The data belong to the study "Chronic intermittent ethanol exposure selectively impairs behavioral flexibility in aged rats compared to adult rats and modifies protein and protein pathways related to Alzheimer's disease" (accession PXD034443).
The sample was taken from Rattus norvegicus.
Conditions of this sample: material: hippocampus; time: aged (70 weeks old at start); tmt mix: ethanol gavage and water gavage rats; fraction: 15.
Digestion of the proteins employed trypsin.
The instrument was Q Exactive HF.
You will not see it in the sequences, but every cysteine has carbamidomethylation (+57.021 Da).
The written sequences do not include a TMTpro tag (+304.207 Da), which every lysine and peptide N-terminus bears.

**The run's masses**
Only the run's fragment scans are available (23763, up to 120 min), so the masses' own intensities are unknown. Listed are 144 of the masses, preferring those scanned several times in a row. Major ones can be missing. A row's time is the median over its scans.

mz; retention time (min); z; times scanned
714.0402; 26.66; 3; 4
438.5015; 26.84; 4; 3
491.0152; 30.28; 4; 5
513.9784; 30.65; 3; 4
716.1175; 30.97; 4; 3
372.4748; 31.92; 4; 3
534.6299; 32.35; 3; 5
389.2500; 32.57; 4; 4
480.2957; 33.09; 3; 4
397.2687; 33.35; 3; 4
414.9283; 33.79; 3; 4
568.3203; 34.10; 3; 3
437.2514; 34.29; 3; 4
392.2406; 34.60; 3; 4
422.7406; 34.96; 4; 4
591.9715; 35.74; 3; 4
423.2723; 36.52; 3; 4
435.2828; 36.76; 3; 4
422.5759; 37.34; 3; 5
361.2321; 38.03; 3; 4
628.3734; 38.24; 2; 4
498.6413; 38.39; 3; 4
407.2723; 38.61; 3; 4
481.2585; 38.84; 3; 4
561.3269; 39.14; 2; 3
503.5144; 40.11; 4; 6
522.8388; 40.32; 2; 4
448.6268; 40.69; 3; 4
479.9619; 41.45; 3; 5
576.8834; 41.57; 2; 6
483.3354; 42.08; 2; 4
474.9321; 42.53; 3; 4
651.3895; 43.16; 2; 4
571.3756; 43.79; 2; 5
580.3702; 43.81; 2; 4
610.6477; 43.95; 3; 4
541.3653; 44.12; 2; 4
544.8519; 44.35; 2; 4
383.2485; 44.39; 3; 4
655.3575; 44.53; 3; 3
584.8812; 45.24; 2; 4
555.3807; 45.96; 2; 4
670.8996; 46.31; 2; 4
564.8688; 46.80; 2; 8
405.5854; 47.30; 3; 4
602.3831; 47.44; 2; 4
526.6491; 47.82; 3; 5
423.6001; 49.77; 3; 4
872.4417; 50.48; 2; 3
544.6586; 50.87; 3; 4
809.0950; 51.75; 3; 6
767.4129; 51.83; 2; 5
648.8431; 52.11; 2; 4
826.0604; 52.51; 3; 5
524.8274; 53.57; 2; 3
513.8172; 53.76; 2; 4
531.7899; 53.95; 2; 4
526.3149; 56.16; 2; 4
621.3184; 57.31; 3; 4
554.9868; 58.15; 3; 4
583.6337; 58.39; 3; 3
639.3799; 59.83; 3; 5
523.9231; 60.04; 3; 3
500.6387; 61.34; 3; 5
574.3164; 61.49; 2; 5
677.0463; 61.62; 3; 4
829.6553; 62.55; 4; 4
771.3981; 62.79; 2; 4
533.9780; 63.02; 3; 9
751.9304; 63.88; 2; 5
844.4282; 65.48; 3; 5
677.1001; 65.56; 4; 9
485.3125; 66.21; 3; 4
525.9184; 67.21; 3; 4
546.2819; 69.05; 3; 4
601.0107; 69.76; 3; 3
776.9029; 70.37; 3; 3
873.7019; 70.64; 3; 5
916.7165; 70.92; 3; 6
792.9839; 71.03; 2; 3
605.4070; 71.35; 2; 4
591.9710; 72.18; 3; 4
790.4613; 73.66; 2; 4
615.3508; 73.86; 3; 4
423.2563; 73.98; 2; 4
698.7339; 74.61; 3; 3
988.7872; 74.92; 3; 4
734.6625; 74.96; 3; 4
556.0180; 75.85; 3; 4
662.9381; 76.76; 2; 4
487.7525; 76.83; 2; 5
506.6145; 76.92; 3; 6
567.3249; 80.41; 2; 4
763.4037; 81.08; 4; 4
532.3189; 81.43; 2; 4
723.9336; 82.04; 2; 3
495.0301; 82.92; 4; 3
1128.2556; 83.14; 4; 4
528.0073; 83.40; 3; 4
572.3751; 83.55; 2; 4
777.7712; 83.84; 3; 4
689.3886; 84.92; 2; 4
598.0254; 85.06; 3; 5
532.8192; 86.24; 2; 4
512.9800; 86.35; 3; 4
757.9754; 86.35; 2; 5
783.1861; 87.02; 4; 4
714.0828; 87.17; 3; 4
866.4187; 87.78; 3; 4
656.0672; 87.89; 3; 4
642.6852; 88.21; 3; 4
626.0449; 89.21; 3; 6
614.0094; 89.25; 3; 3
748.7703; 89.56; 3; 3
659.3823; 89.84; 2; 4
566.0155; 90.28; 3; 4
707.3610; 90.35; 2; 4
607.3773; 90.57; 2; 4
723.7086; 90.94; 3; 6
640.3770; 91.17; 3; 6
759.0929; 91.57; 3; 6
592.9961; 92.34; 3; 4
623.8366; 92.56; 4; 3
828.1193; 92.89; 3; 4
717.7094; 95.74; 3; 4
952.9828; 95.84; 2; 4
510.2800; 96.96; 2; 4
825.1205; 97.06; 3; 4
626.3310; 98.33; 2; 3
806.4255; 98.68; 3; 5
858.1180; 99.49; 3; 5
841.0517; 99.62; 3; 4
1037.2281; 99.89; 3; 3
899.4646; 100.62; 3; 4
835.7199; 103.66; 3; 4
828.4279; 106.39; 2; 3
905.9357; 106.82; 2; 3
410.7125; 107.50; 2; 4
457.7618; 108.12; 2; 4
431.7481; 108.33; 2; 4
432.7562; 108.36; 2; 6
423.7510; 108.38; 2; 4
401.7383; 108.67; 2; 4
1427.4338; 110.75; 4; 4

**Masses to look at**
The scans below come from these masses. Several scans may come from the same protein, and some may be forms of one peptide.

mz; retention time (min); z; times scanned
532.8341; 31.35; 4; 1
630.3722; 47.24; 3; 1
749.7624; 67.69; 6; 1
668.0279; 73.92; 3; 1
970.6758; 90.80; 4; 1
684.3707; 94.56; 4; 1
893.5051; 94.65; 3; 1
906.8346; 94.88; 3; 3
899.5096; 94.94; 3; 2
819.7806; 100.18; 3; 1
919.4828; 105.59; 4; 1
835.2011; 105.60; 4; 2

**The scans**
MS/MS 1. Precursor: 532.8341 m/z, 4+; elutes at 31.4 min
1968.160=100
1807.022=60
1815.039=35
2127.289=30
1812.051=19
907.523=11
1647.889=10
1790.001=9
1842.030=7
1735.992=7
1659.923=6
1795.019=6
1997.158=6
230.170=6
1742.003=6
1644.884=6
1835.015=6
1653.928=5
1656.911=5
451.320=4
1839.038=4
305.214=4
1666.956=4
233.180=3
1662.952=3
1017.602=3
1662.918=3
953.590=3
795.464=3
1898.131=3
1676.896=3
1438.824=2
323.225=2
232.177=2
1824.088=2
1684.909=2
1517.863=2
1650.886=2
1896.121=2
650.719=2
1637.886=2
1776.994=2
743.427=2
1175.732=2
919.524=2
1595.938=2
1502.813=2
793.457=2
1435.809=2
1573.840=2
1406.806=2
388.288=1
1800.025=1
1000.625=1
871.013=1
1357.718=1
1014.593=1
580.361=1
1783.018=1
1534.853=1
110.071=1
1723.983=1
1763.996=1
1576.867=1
Annotated peaks: 451.320 y_1+ +K, 580.361 y_2+ +E, 743.427 y_3+ +Y, 1175.732 y_4+ +K, 953.590 b_3+ +TKD, 305.214 cleaved tag
Plausible peptides:
1. TKDKYEK - high
Source protein: Protein kinase C and casein kinase substrate in neurons 2 protein (Pacsin2, Q9QY17)

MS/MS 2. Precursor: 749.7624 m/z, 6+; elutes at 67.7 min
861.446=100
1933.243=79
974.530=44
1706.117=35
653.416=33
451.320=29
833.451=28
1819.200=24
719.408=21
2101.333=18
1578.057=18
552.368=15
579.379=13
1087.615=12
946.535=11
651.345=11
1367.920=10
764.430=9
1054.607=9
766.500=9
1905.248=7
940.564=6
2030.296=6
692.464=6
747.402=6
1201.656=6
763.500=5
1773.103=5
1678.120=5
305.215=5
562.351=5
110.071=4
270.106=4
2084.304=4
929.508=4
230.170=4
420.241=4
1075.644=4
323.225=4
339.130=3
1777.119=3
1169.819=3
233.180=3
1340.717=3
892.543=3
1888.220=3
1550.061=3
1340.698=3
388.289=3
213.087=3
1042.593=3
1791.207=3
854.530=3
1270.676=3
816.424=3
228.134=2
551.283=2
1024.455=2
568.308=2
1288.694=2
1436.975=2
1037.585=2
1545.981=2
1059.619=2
Annotated peaks: 451.320 y_1+ +K, 579.379 y_2+ +Q, 692.464 y_3+ +L, 763.500 y_4+ +A, 892.543 y_5+ +E, 1169.819 b_2+ +KK, 1367.920 b_4+ +PT, 1578.057 b_6+ +PI, 1706.117 b_7+ +Q, 1819.200 b_8+ +L, 1933.243 b_9+ +N, 2030.296 b_10+ +P, 2101.333 b_11+ +A, 562.351 y_2-NH3+, 2084.304 b_11-NH3+, 1550.061 a_6+, 1678.120 a_7+, 1791.207 a_8+, 1905.248 a_9+, 213.087 int. PD, 228.134 int. LN, 305.215 cleaved tag
Plausible peptides:
1. KKPTPIQLNPAPDGSAVNGTSSAETNLEALQK - high
Source protein: Dual specificity mitogen-activated protein kinase kinase 1 (Map2k1, Q01986)

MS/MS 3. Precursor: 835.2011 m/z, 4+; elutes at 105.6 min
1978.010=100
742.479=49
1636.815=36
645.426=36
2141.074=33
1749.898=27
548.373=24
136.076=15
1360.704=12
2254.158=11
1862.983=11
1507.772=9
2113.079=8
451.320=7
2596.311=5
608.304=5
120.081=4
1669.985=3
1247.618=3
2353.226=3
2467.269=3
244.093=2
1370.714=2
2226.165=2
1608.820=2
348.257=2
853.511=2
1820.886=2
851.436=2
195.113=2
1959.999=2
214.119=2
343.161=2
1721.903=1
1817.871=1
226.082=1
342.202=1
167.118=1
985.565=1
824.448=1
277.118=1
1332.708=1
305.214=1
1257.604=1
Annotated peaks: 451.320 y_1+ +K, 548.373 y_2+ +P, 645.426 y_3+ +P, 742.479 y_4+ +P, 985.565 y_6+ +NE, 608.304 b_3+ +GMD, 851.436 b_5+ +SR, 1247.618 b_9+, 1360.704 b_10+ +I, 1507.772 b_11+ +F, 1636.815 b_12+ +E, 1749.898 b_13+ +L, 1862.983 b_14+ +L, 1978.010 b_15+ +D, 2141.074 b_16+ +Y, 2254.158 b_17+ +I, 2353.226 b_18+ +V, 2467.269 b_19+ +N, 2596.311 b_20+ +E, 853.511 y_5-H2O+, 1959.999 b_15-H2O+, 1332.708 a_10+, 1608.820 a_12+, 1721.903 a_13+, 2113.079 a_16+, 2226.165 a_17+, 167.118 int. PP-CO, 195.113 int. PP, 214.119 int. VN, 226.082 int. NE-H2O, 244.093 int. NE, 277.118 int. FE, 342.202 int. LLD, 343.161 int. VNE, 120.081 imm(F), 136.076 imm(Y), 305.214 cleaved tag
Plausible peptides:
1. GMDSRPPMAIFELLDYIVNEPPPK - very high
Source protein: Dual specificity mitogen-activated protein kinase kinase 1 (Map2k1, Q01986)

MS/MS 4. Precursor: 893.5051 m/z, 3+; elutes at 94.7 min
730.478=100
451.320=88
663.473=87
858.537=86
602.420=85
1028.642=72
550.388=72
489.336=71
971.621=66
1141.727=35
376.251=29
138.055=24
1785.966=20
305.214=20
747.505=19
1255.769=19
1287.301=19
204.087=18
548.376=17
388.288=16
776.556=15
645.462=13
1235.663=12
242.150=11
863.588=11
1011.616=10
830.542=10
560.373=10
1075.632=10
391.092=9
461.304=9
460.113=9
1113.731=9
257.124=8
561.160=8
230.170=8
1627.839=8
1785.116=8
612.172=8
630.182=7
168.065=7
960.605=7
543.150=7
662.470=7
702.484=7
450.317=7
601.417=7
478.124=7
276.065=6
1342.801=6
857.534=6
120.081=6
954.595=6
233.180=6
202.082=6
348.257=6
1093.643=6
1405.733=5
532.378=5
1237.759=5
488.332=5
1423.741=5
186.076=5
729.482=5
Annotated peaks: 451.320 y_1+ +K, 550.388 y_2+ +V, 663.473 y_3+ +L, 776.556 y_4+ +I, 863.588 y_5+ +S, 960.605 y_6+ +D(-18.01), 1075.632 y_7+ +D, 1235.663 y_8+ +C, 1423.741 y_10+ +ST, 376.251 b_1+ +A, 489.336 b_2+ +I, 602.420 b_3+ +L, 730.478 b_4+ +Q, 858.537 b_5+ +Q, 971.621 b_6+ +L, 1028.642 b_7+ +G, 1141.727 b_8+ +L, 1255.769 b_9+ +N, 1342.801 b_10+ +S, 532.378 y_2-H2O+, 645.462 y_3-H2O+, 1405.733 y_10-H2O+, 954.595 b_6-NH3+, 1011.616 b_7-NH3+, 1237.759 b_9-H2O+, 348.257 a_1+, 702.484 a_4+, 830.542 a_5+, 1113.731 a_8+, 202.082 int. NS, 242.150 int. LQ, 257.124 int. QQ, 276.065 int. CD, 460.113 int. CDD(-18.01)S, 305.214 cleaved tag
Plausible peptides:
1. AILQQLGLNSTCDD(-18.01)SILVK - low
2. AILQQLGLNST(-18.01)CDDSILVK - very low
3. AILQQLGLNSTCD(-18.01)DSILVK - very low
Source protein: Hexokinase-1 (Hk1, P05708)

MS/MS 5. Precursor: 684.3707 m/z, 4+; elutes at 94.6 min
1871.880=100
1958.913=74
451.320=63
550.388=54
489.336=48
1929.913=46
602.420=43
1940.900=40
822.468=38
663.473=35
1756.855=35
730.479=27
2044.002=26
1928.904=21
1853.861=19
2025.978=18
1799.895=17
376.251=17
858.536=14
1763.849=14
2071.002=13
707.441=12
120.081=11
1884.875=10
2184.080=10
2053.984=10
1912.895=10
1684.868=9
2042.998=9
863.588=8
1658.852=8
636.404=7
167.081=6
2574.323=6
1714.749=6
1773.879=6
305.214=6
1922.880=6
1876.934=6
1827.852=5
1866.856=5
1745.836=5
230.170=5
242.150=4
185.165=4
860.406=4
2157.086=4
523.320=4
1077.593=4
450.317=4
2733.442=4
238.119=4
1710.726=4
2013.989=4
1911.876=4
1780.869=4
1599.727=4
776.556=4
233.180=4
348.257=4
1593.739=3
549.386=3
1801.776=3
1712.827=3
Annotated peaks: 451.320 y_1+ +K, 550.388 y_2+ +V, 663.473 y_3+ +L, 776.556 y_4+ +I, 863.588 y_5+ +S, 1593.739 y_11+, 1763.849 y_13+ +GL, 1876.934 y_14+ +L, 376.251 b_1+ +A, 489.336 b_2+ +I, 602.420 b_3+ +L, 730.479 b_4+ +Q, 858.536 b_5+ +Q, 1756.855 b_13+, 1871.880 b_14+ +D, 1958.913 b_15+ +S, 1745.836 y_13-H2O+, 1853.861 b_14-H2O+, 1940.900 b_15-H2O+, 2053.984 b_16-H2O+, 348.257 a_1+, 242.150 int. LQ, 305.214 cleaved tag
Plausible peptides:
1. AILQQLGLNSTCDDSILVK, carrying a calcium ion in place of two protons (+37.947 Da) at an undetermined site - high
Source protein: Hexokinase-1 (Hk1, P05708)

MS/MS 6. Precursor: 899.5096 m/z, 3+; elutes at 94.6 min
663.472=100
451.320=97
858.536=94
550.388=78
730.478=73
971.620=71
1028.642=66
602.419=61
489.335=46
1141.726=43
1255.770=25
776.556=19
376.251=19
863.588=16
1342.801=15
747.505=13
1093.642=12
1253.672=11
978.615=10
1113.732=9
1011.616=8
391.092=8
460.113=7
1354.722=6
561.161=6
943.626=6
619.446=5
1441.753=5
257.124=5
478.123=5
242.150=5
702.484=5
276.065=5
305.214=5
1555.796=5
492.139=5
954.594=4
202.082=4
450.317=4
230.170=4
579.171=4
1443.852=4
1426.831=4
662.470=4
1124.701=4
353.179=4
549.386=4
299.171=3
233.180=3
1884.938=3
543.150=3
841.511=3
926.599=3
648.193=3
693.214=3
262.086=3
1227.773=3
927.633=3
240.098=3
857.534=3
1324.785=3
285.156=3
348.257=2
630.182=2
Relative to scan 5, this peptide measures about 37.95 Da lighter. Shared peaks include that scan's b_3+, b_4+, b_5+, y_1+, y_2+, y_3+, y_4+ and y_5+. Moved by the same mass: that scan's y_11+ to 1555.796.
Annotated peaks: 451.320 y_1+ +K, 550.388 y_2+ +V, 663.472 y_3+ +L, 776.556 y_4+ +I, 863.588 y_5+ +S, 978.615 y_6+ +D, 1093.642 y_7+ +D, 1253.672 y_8+ +C, 1354.722 y_9+ +T, 1441.753 y_10+ +S, 1555.796 y_11+ +N, 376.251 b_1+ +A, 489.335 b_2+ +I, 602.419 b_3+ +L, 730.478 b_4+ +Q, 858.536 b_5+ +Q, 971.620 b_6+ +L, 1028.642 b_7+ +G, 1141.726 b_8+ +L, 1255.770 b_9+ +N, 1342.801 b_10+ +S, 1443.852 b_11+ +T, 841.511 b_5-NH3+, 954.594 b_6-NH3+, 1011.616 b_7-NH3+, 1124.701 b_8-NH3+, 1324.785 b_10-H2O+, 1426.831 b_11-NH3+, 348.257 a_1+, 702.484 a_4+, 943.626 a_6+, 1113.732 a_8+, 1227.773 a_9+, 202.082 int. NS, 242.150 int. LQ, 257.124 int. QQ, 262.086 int. TC, 276.065 int. CD, 285.156 int. GLN, 299.171 int. QLG, 391.092 int. CDD, 478.123 int. CDDS, 492.139 int. TCDD, 305.214 cleaved tag
Plausible peptides:
1. AILQQLGLNSTCDDSILVK - very high
Source protein: Hexokinase-1 (Hk1, P05708)

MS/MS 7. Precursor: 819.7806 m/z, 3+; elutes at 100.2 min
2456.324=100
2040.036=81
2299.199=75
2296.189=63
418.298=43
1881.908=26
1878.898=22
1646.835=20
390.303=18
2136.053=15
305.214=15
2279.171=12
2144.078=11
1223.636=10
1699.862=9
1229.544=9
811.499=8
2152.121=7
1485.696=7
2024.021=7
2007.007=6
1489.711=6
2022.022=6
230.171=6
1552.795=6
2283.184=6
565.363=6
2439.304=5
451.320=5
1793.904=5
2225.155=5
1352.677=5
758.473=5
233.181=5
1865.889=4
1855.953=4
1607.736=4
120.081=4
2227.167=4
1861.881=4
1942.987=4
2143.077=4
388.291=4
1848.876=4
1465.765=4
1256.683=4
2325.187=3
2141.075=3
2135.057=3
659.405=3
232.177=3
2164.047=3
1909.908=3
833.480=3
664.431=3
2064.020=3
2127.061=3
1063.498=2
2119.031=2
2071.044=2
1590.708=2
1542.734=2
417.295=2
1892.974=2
Annotated peaks: 451.320 y_1+ +K, 565.363 y_2+ +N, 664.431 y_3+ +V, 811.499 y_4+ +F, 1352.677 y_8+, 1465.765 y_9+ +L, 1552.795 y_10+ +S, 1699.862 y_11+ +F, 1855.953 y_13+ +GV, 1942.987 y_14+ +S, 2040.036 y_15+ +P, 418.298 b_1+ +L, 659.405 b_4+ +PSG, 758.473 b_5+ +V, 1256.683 b_9+, 1646.835 b_12+ +FQD, 1793.904 b_13+ +F, 1892.974 b_14+ +V, 2007.007 b_15+ +N, 2022.022 y_15-H2O+, 390.303 a_1+, 120.081 imm(F), 305.214 cleaved tag
Plausible peptides:
1. LPSGVFSLEFQDFVNK with a sodium ion in place of a proton (+21.982 Da) (unlocalised) - high
Source protein: Dual specificity mitogen-activated protein kinase kinase 1 (Map2k1, Q01986)

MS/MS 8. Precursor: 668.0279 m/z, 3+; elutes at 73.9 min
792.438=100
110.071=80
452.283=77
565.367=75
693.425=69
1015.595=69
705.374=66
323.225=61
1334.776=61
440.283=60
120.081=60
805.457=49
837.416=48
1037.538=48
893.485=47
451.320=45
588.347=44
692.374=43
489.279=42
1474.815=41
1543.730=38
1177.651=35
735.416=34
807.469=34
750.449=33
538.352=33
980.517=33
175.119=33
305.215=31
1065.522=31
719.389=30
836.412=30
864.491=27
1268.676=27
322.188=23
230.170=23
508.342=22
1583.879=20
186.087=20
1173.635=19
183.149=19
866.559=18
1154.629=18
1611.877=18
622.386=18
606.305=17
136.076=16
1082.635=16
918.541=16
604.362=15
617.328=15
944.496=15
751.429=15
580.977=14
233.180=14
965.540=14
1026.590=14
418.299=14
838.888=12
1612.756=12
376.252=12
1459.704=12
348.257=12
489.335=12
Annotated peaks: 175.119 y_1+ +R, 489.279 y_4+ +SNL, 588.347 y_5+ +V, 735.416 y_6+ +F, 792.438 y_7+ +G, 893.485 y_8+ +T, 980.517 y_9+ +S, 1037.538 y_10+ +G, 452.283 b_1+ +F, 565.367 b_2+ +L, 693.425 b_3+ +Q, 750.449 b_4+ +G, 807.469 b_5+ +G, 864.491 b_6+ +G, 965.540 b_7+ +T, 120.081 imm(F), 305.215 cleaved tag
Plausible peptides:
1. FLQGGGTGSTGFVSNLR - very high
Source protein: ATP-binding cassette sub-family B member 6 (Abcb6, O70595)

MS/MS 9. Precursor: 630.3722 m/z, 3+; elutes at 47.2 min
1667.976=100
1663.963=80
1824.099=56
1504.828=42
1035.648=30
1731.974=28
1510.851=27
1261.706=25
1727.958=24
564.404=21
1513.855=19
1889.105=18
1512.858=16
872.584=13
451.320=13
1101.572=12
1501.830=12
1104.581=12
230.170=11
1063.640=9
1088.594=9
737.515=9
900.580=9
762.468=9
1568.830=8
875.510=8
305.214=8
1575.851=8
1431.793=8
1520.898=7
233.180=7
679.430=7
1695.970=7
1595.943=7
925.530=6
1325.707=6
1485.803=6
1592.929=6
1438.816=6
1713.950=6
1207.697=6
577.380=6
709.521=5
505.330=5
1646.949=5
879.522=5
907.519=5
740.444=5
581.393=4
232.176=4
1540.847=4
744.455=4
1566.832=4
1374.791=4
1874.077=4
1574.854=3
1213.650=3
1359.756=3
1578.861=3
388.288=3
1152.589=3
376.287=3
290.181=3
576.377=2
Annotated peaks: 451.320 y_1+ +K, 564.404 y_2+ +L, 679.430 y_3+ +D, 1152.589 y_6+ +YYM(+15.99), 737.515 b_1+ +K, 900.580 b_2+ +Y, 1063.640 b_3+ +Y, 1325.707 b_5+ +M(+15.99)D, 762.468 y_4-CH4SO+, 925.530 y_5-CH4SO+, 1088.594 y_6-CH4SO+, 1261.706 b_5-CH4SO+, 1374.791 b_6-CH4SO+, 709.521 a_1+, 872.584 a_2+, 1035.648 a_3+, 1889.105 precursor+, 305.214 cleaved tag
Plausible peptides:
1. KYYM(+15.99)DLK - very high
Source protein: RCG49429 (rCG_49429, A6J305)

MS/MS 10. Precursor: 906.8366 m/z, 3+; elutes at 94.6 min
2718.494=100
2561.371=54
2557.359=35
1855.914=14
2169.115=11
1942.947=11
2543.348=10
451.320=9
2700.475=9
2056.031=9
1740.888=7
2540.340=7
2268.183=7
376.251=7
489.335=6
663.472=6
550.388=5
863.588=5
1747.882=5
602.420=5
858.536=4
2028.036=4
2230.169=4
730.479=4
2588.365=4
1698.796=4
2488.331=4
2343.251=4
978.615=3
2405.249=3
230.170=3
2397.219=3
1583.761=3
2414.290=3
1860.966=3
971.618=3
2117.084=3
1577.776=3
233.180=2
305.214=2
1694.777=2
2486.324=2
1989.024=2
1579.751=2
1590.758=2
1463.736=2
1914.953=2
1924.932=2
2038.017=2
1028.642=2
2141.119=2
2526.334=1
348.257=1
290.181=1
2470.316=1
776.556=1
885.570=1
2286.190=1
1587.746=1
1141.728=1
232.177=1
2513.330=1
Compared with scan 6, the neutral mass is about 21.98 Da heavier. Recurring here: scan 6's b_7+, b_8+, y_1+, y_2+, y_3+, y_4+, y_5+ and y_6+. Shifted by that mass: that scan's y_10+ to 1463.736, y_11+ to 1577.776.
Annotated peaks: 451.320 y_1+ +K, 550.388 y_2+ +V, 663.472 y_3+ +L, 776.556 y_4+ +I, 863.588 y_5+ +S, 978.615 y_6+ +D, 1463.736 y_10+, 1577.776 y_11+ +N, 1747.882 y_13+ +GL, 1860.966 y_14+ +L, 1989.024 y_15+ +Q, 2117.084 y_16+ +Q, 2230.169 y_17+ +L, 2343.251 y_18+ +I, 376.251 b_1+ +A, 489.335 b_2+ +I, 602.420 b_3+ +L, 730.479 b_4+ +Q, 858.536 b_5+ +Q, 971.618 b_6+ +L, 1028.642 b_7+ +G, 1141.728 b_8+ +L, 1740.888 b_13+, 1855.914 b_14+ +D, 1942.947 b_15+ +S, 2056.031 b_16+ +I, 2169.115 b_17+ +L, 2268.183 b_18+ +V, 1924.932 b_15-H2O+, 2038.017 b_16-H2O+, 348.257 a_1+, 1914.953 a_15+, 2028.036 a_16+, 2141.119 a_17+, 2718.494 precursor+, 305.214 cleaved tag
Plausible peptides:
1. AILQQLGLNSTCDDSILVK plus a sodium ion in place of a proton (+21.982 Da), site not determined - high
Source protein: Hexokinase-1 (Hk1, P05708)

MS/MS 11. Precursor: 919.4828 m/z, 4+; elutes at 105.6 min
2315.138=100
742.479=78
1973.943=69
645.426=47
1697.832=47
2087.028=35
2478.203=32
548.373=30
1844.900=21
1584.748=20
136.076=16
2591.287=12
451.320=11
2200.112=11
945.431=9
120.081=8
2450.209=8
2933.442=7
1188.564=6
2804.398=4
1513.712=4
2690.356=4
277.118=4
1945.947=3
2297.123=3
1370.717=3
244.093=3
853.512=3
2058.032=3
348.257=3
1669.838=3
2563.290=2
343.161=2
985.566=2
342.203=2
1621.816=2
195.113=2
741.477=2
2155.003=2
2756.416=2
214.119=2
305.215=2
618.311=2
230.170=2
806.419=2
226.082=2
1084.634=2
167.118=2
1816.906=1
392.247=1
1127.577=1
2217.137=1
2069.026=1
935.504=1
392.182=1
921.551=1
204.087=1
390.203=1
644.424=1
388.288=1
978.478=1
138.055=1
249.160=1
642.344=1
Compared with scan 3, this peptide measures about 337.13 Da heavier. Recurring here: scan 3's y_1+, y_2+, y_3+, y_4+ and y_6+. Moved by the same mass: that scan's b_3+ to 945.431 (b_6+ here), b_5+ to 1188.564 (b_8+ here), b_9+ to 1584.748 (b_12+ here), b_10+ to 1697.832 (b_13+ here), b_11+ to 1844.900 (b_14+ here).
Annotated peaks: 451.320 y_1+ +K, 548.373 y_2+ +P, 645.426 y_3+ +P, 742.479 y_4+ +P, 985.566 y_6+ +NE, 1084.634 y_7+ +V, 392.247 b_1+ +S, 642.344 b_3+ +SY, 945.431 b_6+ +GMD, 1188.564 b_8+ +SR, 1513.712 b_11+ +PPM, 1584.748 b_12+ +A, 1697.832 b_13+ +I, 1844.900 b_14+ +F, 1973.943 b_15+ +E, 2087.028 b_16+ +L, 2200.112 b_17+ +L, 2315.138 b_18+ +D, 2478.203 b_19+ +Y, 2591.287 b_20+ +I, 2690.356 b_21+ +V, 2804.398 b_22+ +N, 2933.442 b_23+ +E, 853.512 y_5-H2O+, 978.478 b_15-H2O++, 2069.026 b_16-H2O+, 2297.123 b_18-H2O+, 1669.838 a_13+, 1816.906 a_14+, 1945.947 a_15+, 2450.209 a_19+, 2563.290 a_20+, 167.118 int. PP-CO, 195.113 int. PP, 214.119 int. VN, 226.082 int. NE-H2O, 244.093 int. NE, 277.118 int. FE, 342.203 int. LLD, 343.161 int. VNE, 390.203 int. IFE, 392.182 int. LDY, 120.081 imm(F), 136.076 imm(Y), 305.215 cleaved tag
Plausible peptides:
1. SSYGMDSRPPMAIFELLDYIVNEPPPK - very high
Source protein: Dual specificity mitogen-activated protein kinase kinase 1 (Map2k1, Q01986)

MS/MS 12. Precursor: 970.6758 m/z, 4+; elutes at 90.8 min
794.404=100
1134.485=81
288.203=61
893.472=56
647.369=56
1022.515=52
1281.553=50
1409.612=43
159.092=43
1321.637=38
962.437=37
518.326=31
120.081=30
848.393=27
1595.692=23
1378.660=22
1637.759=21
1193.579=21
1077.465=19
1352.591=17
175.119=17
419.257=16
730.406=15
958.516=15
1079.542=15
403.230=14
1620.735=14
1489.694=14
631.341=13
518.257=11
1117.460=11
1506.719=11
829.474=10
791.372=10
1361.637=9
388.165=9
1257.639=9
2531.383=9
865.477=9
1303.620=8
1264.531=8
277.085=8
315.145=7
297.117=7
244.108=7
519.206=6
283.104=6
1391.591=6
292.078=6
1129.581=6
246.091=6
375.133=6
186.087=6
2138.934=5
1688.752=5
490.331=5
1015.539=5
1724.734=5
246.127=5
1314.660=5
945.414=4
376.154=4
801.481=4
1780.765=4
Annotated peaks: 175.119 y_1+ +R, 288.203 y_2+ +I, 403.230 y_3+ +D, 518.257 y_4+ +D, 631.341 y_5+ +L, 791.372 y_6+ +C, 848.393 y_7+ +G, 962.437 y_8+ +N, 1077.465 y_9+ +D, 1134.485 y_10+ +G, 1281.553 y_11+ +F, 1352.591 y_12+ +A, 1409.612 y_13+ +G, 1595.692 y_14+ +W, 1724.734 y_15+ +E, 419.257 b_1+ +N, 518.326 b_2+ +V, 647.369 b_3+ +E, 794.404 b_4+ +M(+15.99), 893.472 b_5+ +V, 1022.515 b_6+ +E, 1079.542 b_7+ +G, 1193.579 b_8+ +N, 1321.637 b_9+ +Q, 1378.660 b_10+ +G, 1506.719 b_11+ +Q, 1637.759 b_12+ +M, 945.414 y_8-NH3+, 1117.460 y_10-NH3+, 1264.531 y_11-NH3+, 1391.591 y_13-H2O+, 730.406 b_4-CH4SO+, 829.474 b_5-CH4SO+, 958.516 b_6-CH4SO+, 1015.539 b_7-CH4SO+, 1129.581 b_8-CH4SO+, 1257.639 b_9-CH4SO+, 1303.620 b_9-H2O+, 1314.660 b_10-CH4SO+, 1361.637 b_10-NH3+, 1489.694 b_11-NH3+, 1620.735 b_12-NH3+, 1780.765 b_13-NH3+, 2138.934 b_16-NH3+, 490.331 a_2+, 865.477 a_5+, 186.087 int. QG, 244.108 int. WG, 246.091 int. NM, 277.085 int. EM(+15.99), 292.078 int. MC, 315.145 int. WGA, 375.133 int. NME, 376.154 int. VEM(+15.99), 388.165 int. CIN, 519.206 int. MCIN, 120.081 imm(F), 159.092 imm(W)
Plausible peptides:
1. NVEM(+15.99)VEGNQGQMCINMEWGAFGDNGCLDDIR - very high
Source protein: Hexokinase-1 (Hk1, P05708)

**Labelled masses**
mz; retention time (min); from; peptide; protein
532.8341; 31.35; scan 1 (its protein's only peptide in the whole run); TKDKYEK; Pacsin2 (rests on one peptide)
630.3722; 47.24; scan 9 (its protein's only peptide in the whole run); KYYM(+15.99)DLK; RCG49429 (A6J305) (rests on one peptide)
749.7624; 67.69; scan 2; KKPTPIQLNPAPDGSAVNGTSSAETNLEALQK; Map2k1
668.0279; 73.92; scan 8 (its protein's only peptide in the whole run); FLQGGGTGSTGFVSNLR; Abcb6 (rests on one peptide)
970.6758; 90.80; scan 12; NVEM(+15.99)VEGNQGQMCINMEWGAFGDNGCLDDIR; Hk1
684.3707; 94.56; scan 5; AILQQLGLNSTCDDSILVK with a calcium ion in place of two protons (+37.947 Da) (unlocalised); Hk1
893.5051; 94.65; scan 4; AILQQLGLNSTCDD(-18.01)SILVK (site uncertain); Hk1
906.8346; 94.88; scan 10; AILQQLGLNSTCDDSILVK plus a sodium ion in place of a proton (+21.982 Da), site not determined; Hk1
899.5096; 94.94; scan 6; AILQQLGLNSTCDDSILVK; Hk1
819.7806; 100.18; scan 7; LPSGVFSLEFQDFVNK plus a sodium ion in place of a proton (+21.982 Da), site not determined; Map2k1
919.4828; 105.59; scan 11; SSYGMDSRPPMAIFELLDYIVNEPPPK; Map2k1
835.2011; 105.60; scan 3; GMDSRPPMAIFELLDYIVNEPPPK; Map2k1

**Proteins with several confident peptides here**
- Scans 2, 3, 7 and 11: 4 peptides of Dual specificity mitogen-activated protein kinase kinase 1 (Map2k1, Q01986). These scans cover residues 4-35 and 298-340 of its 393 residues.
- Scans 4, 5, 6, 10 and 12: 2 peptides of Hexokinase-1 (Hk1, P05708). These scans cover residues 692-722 and 802-820 of its 918 residues.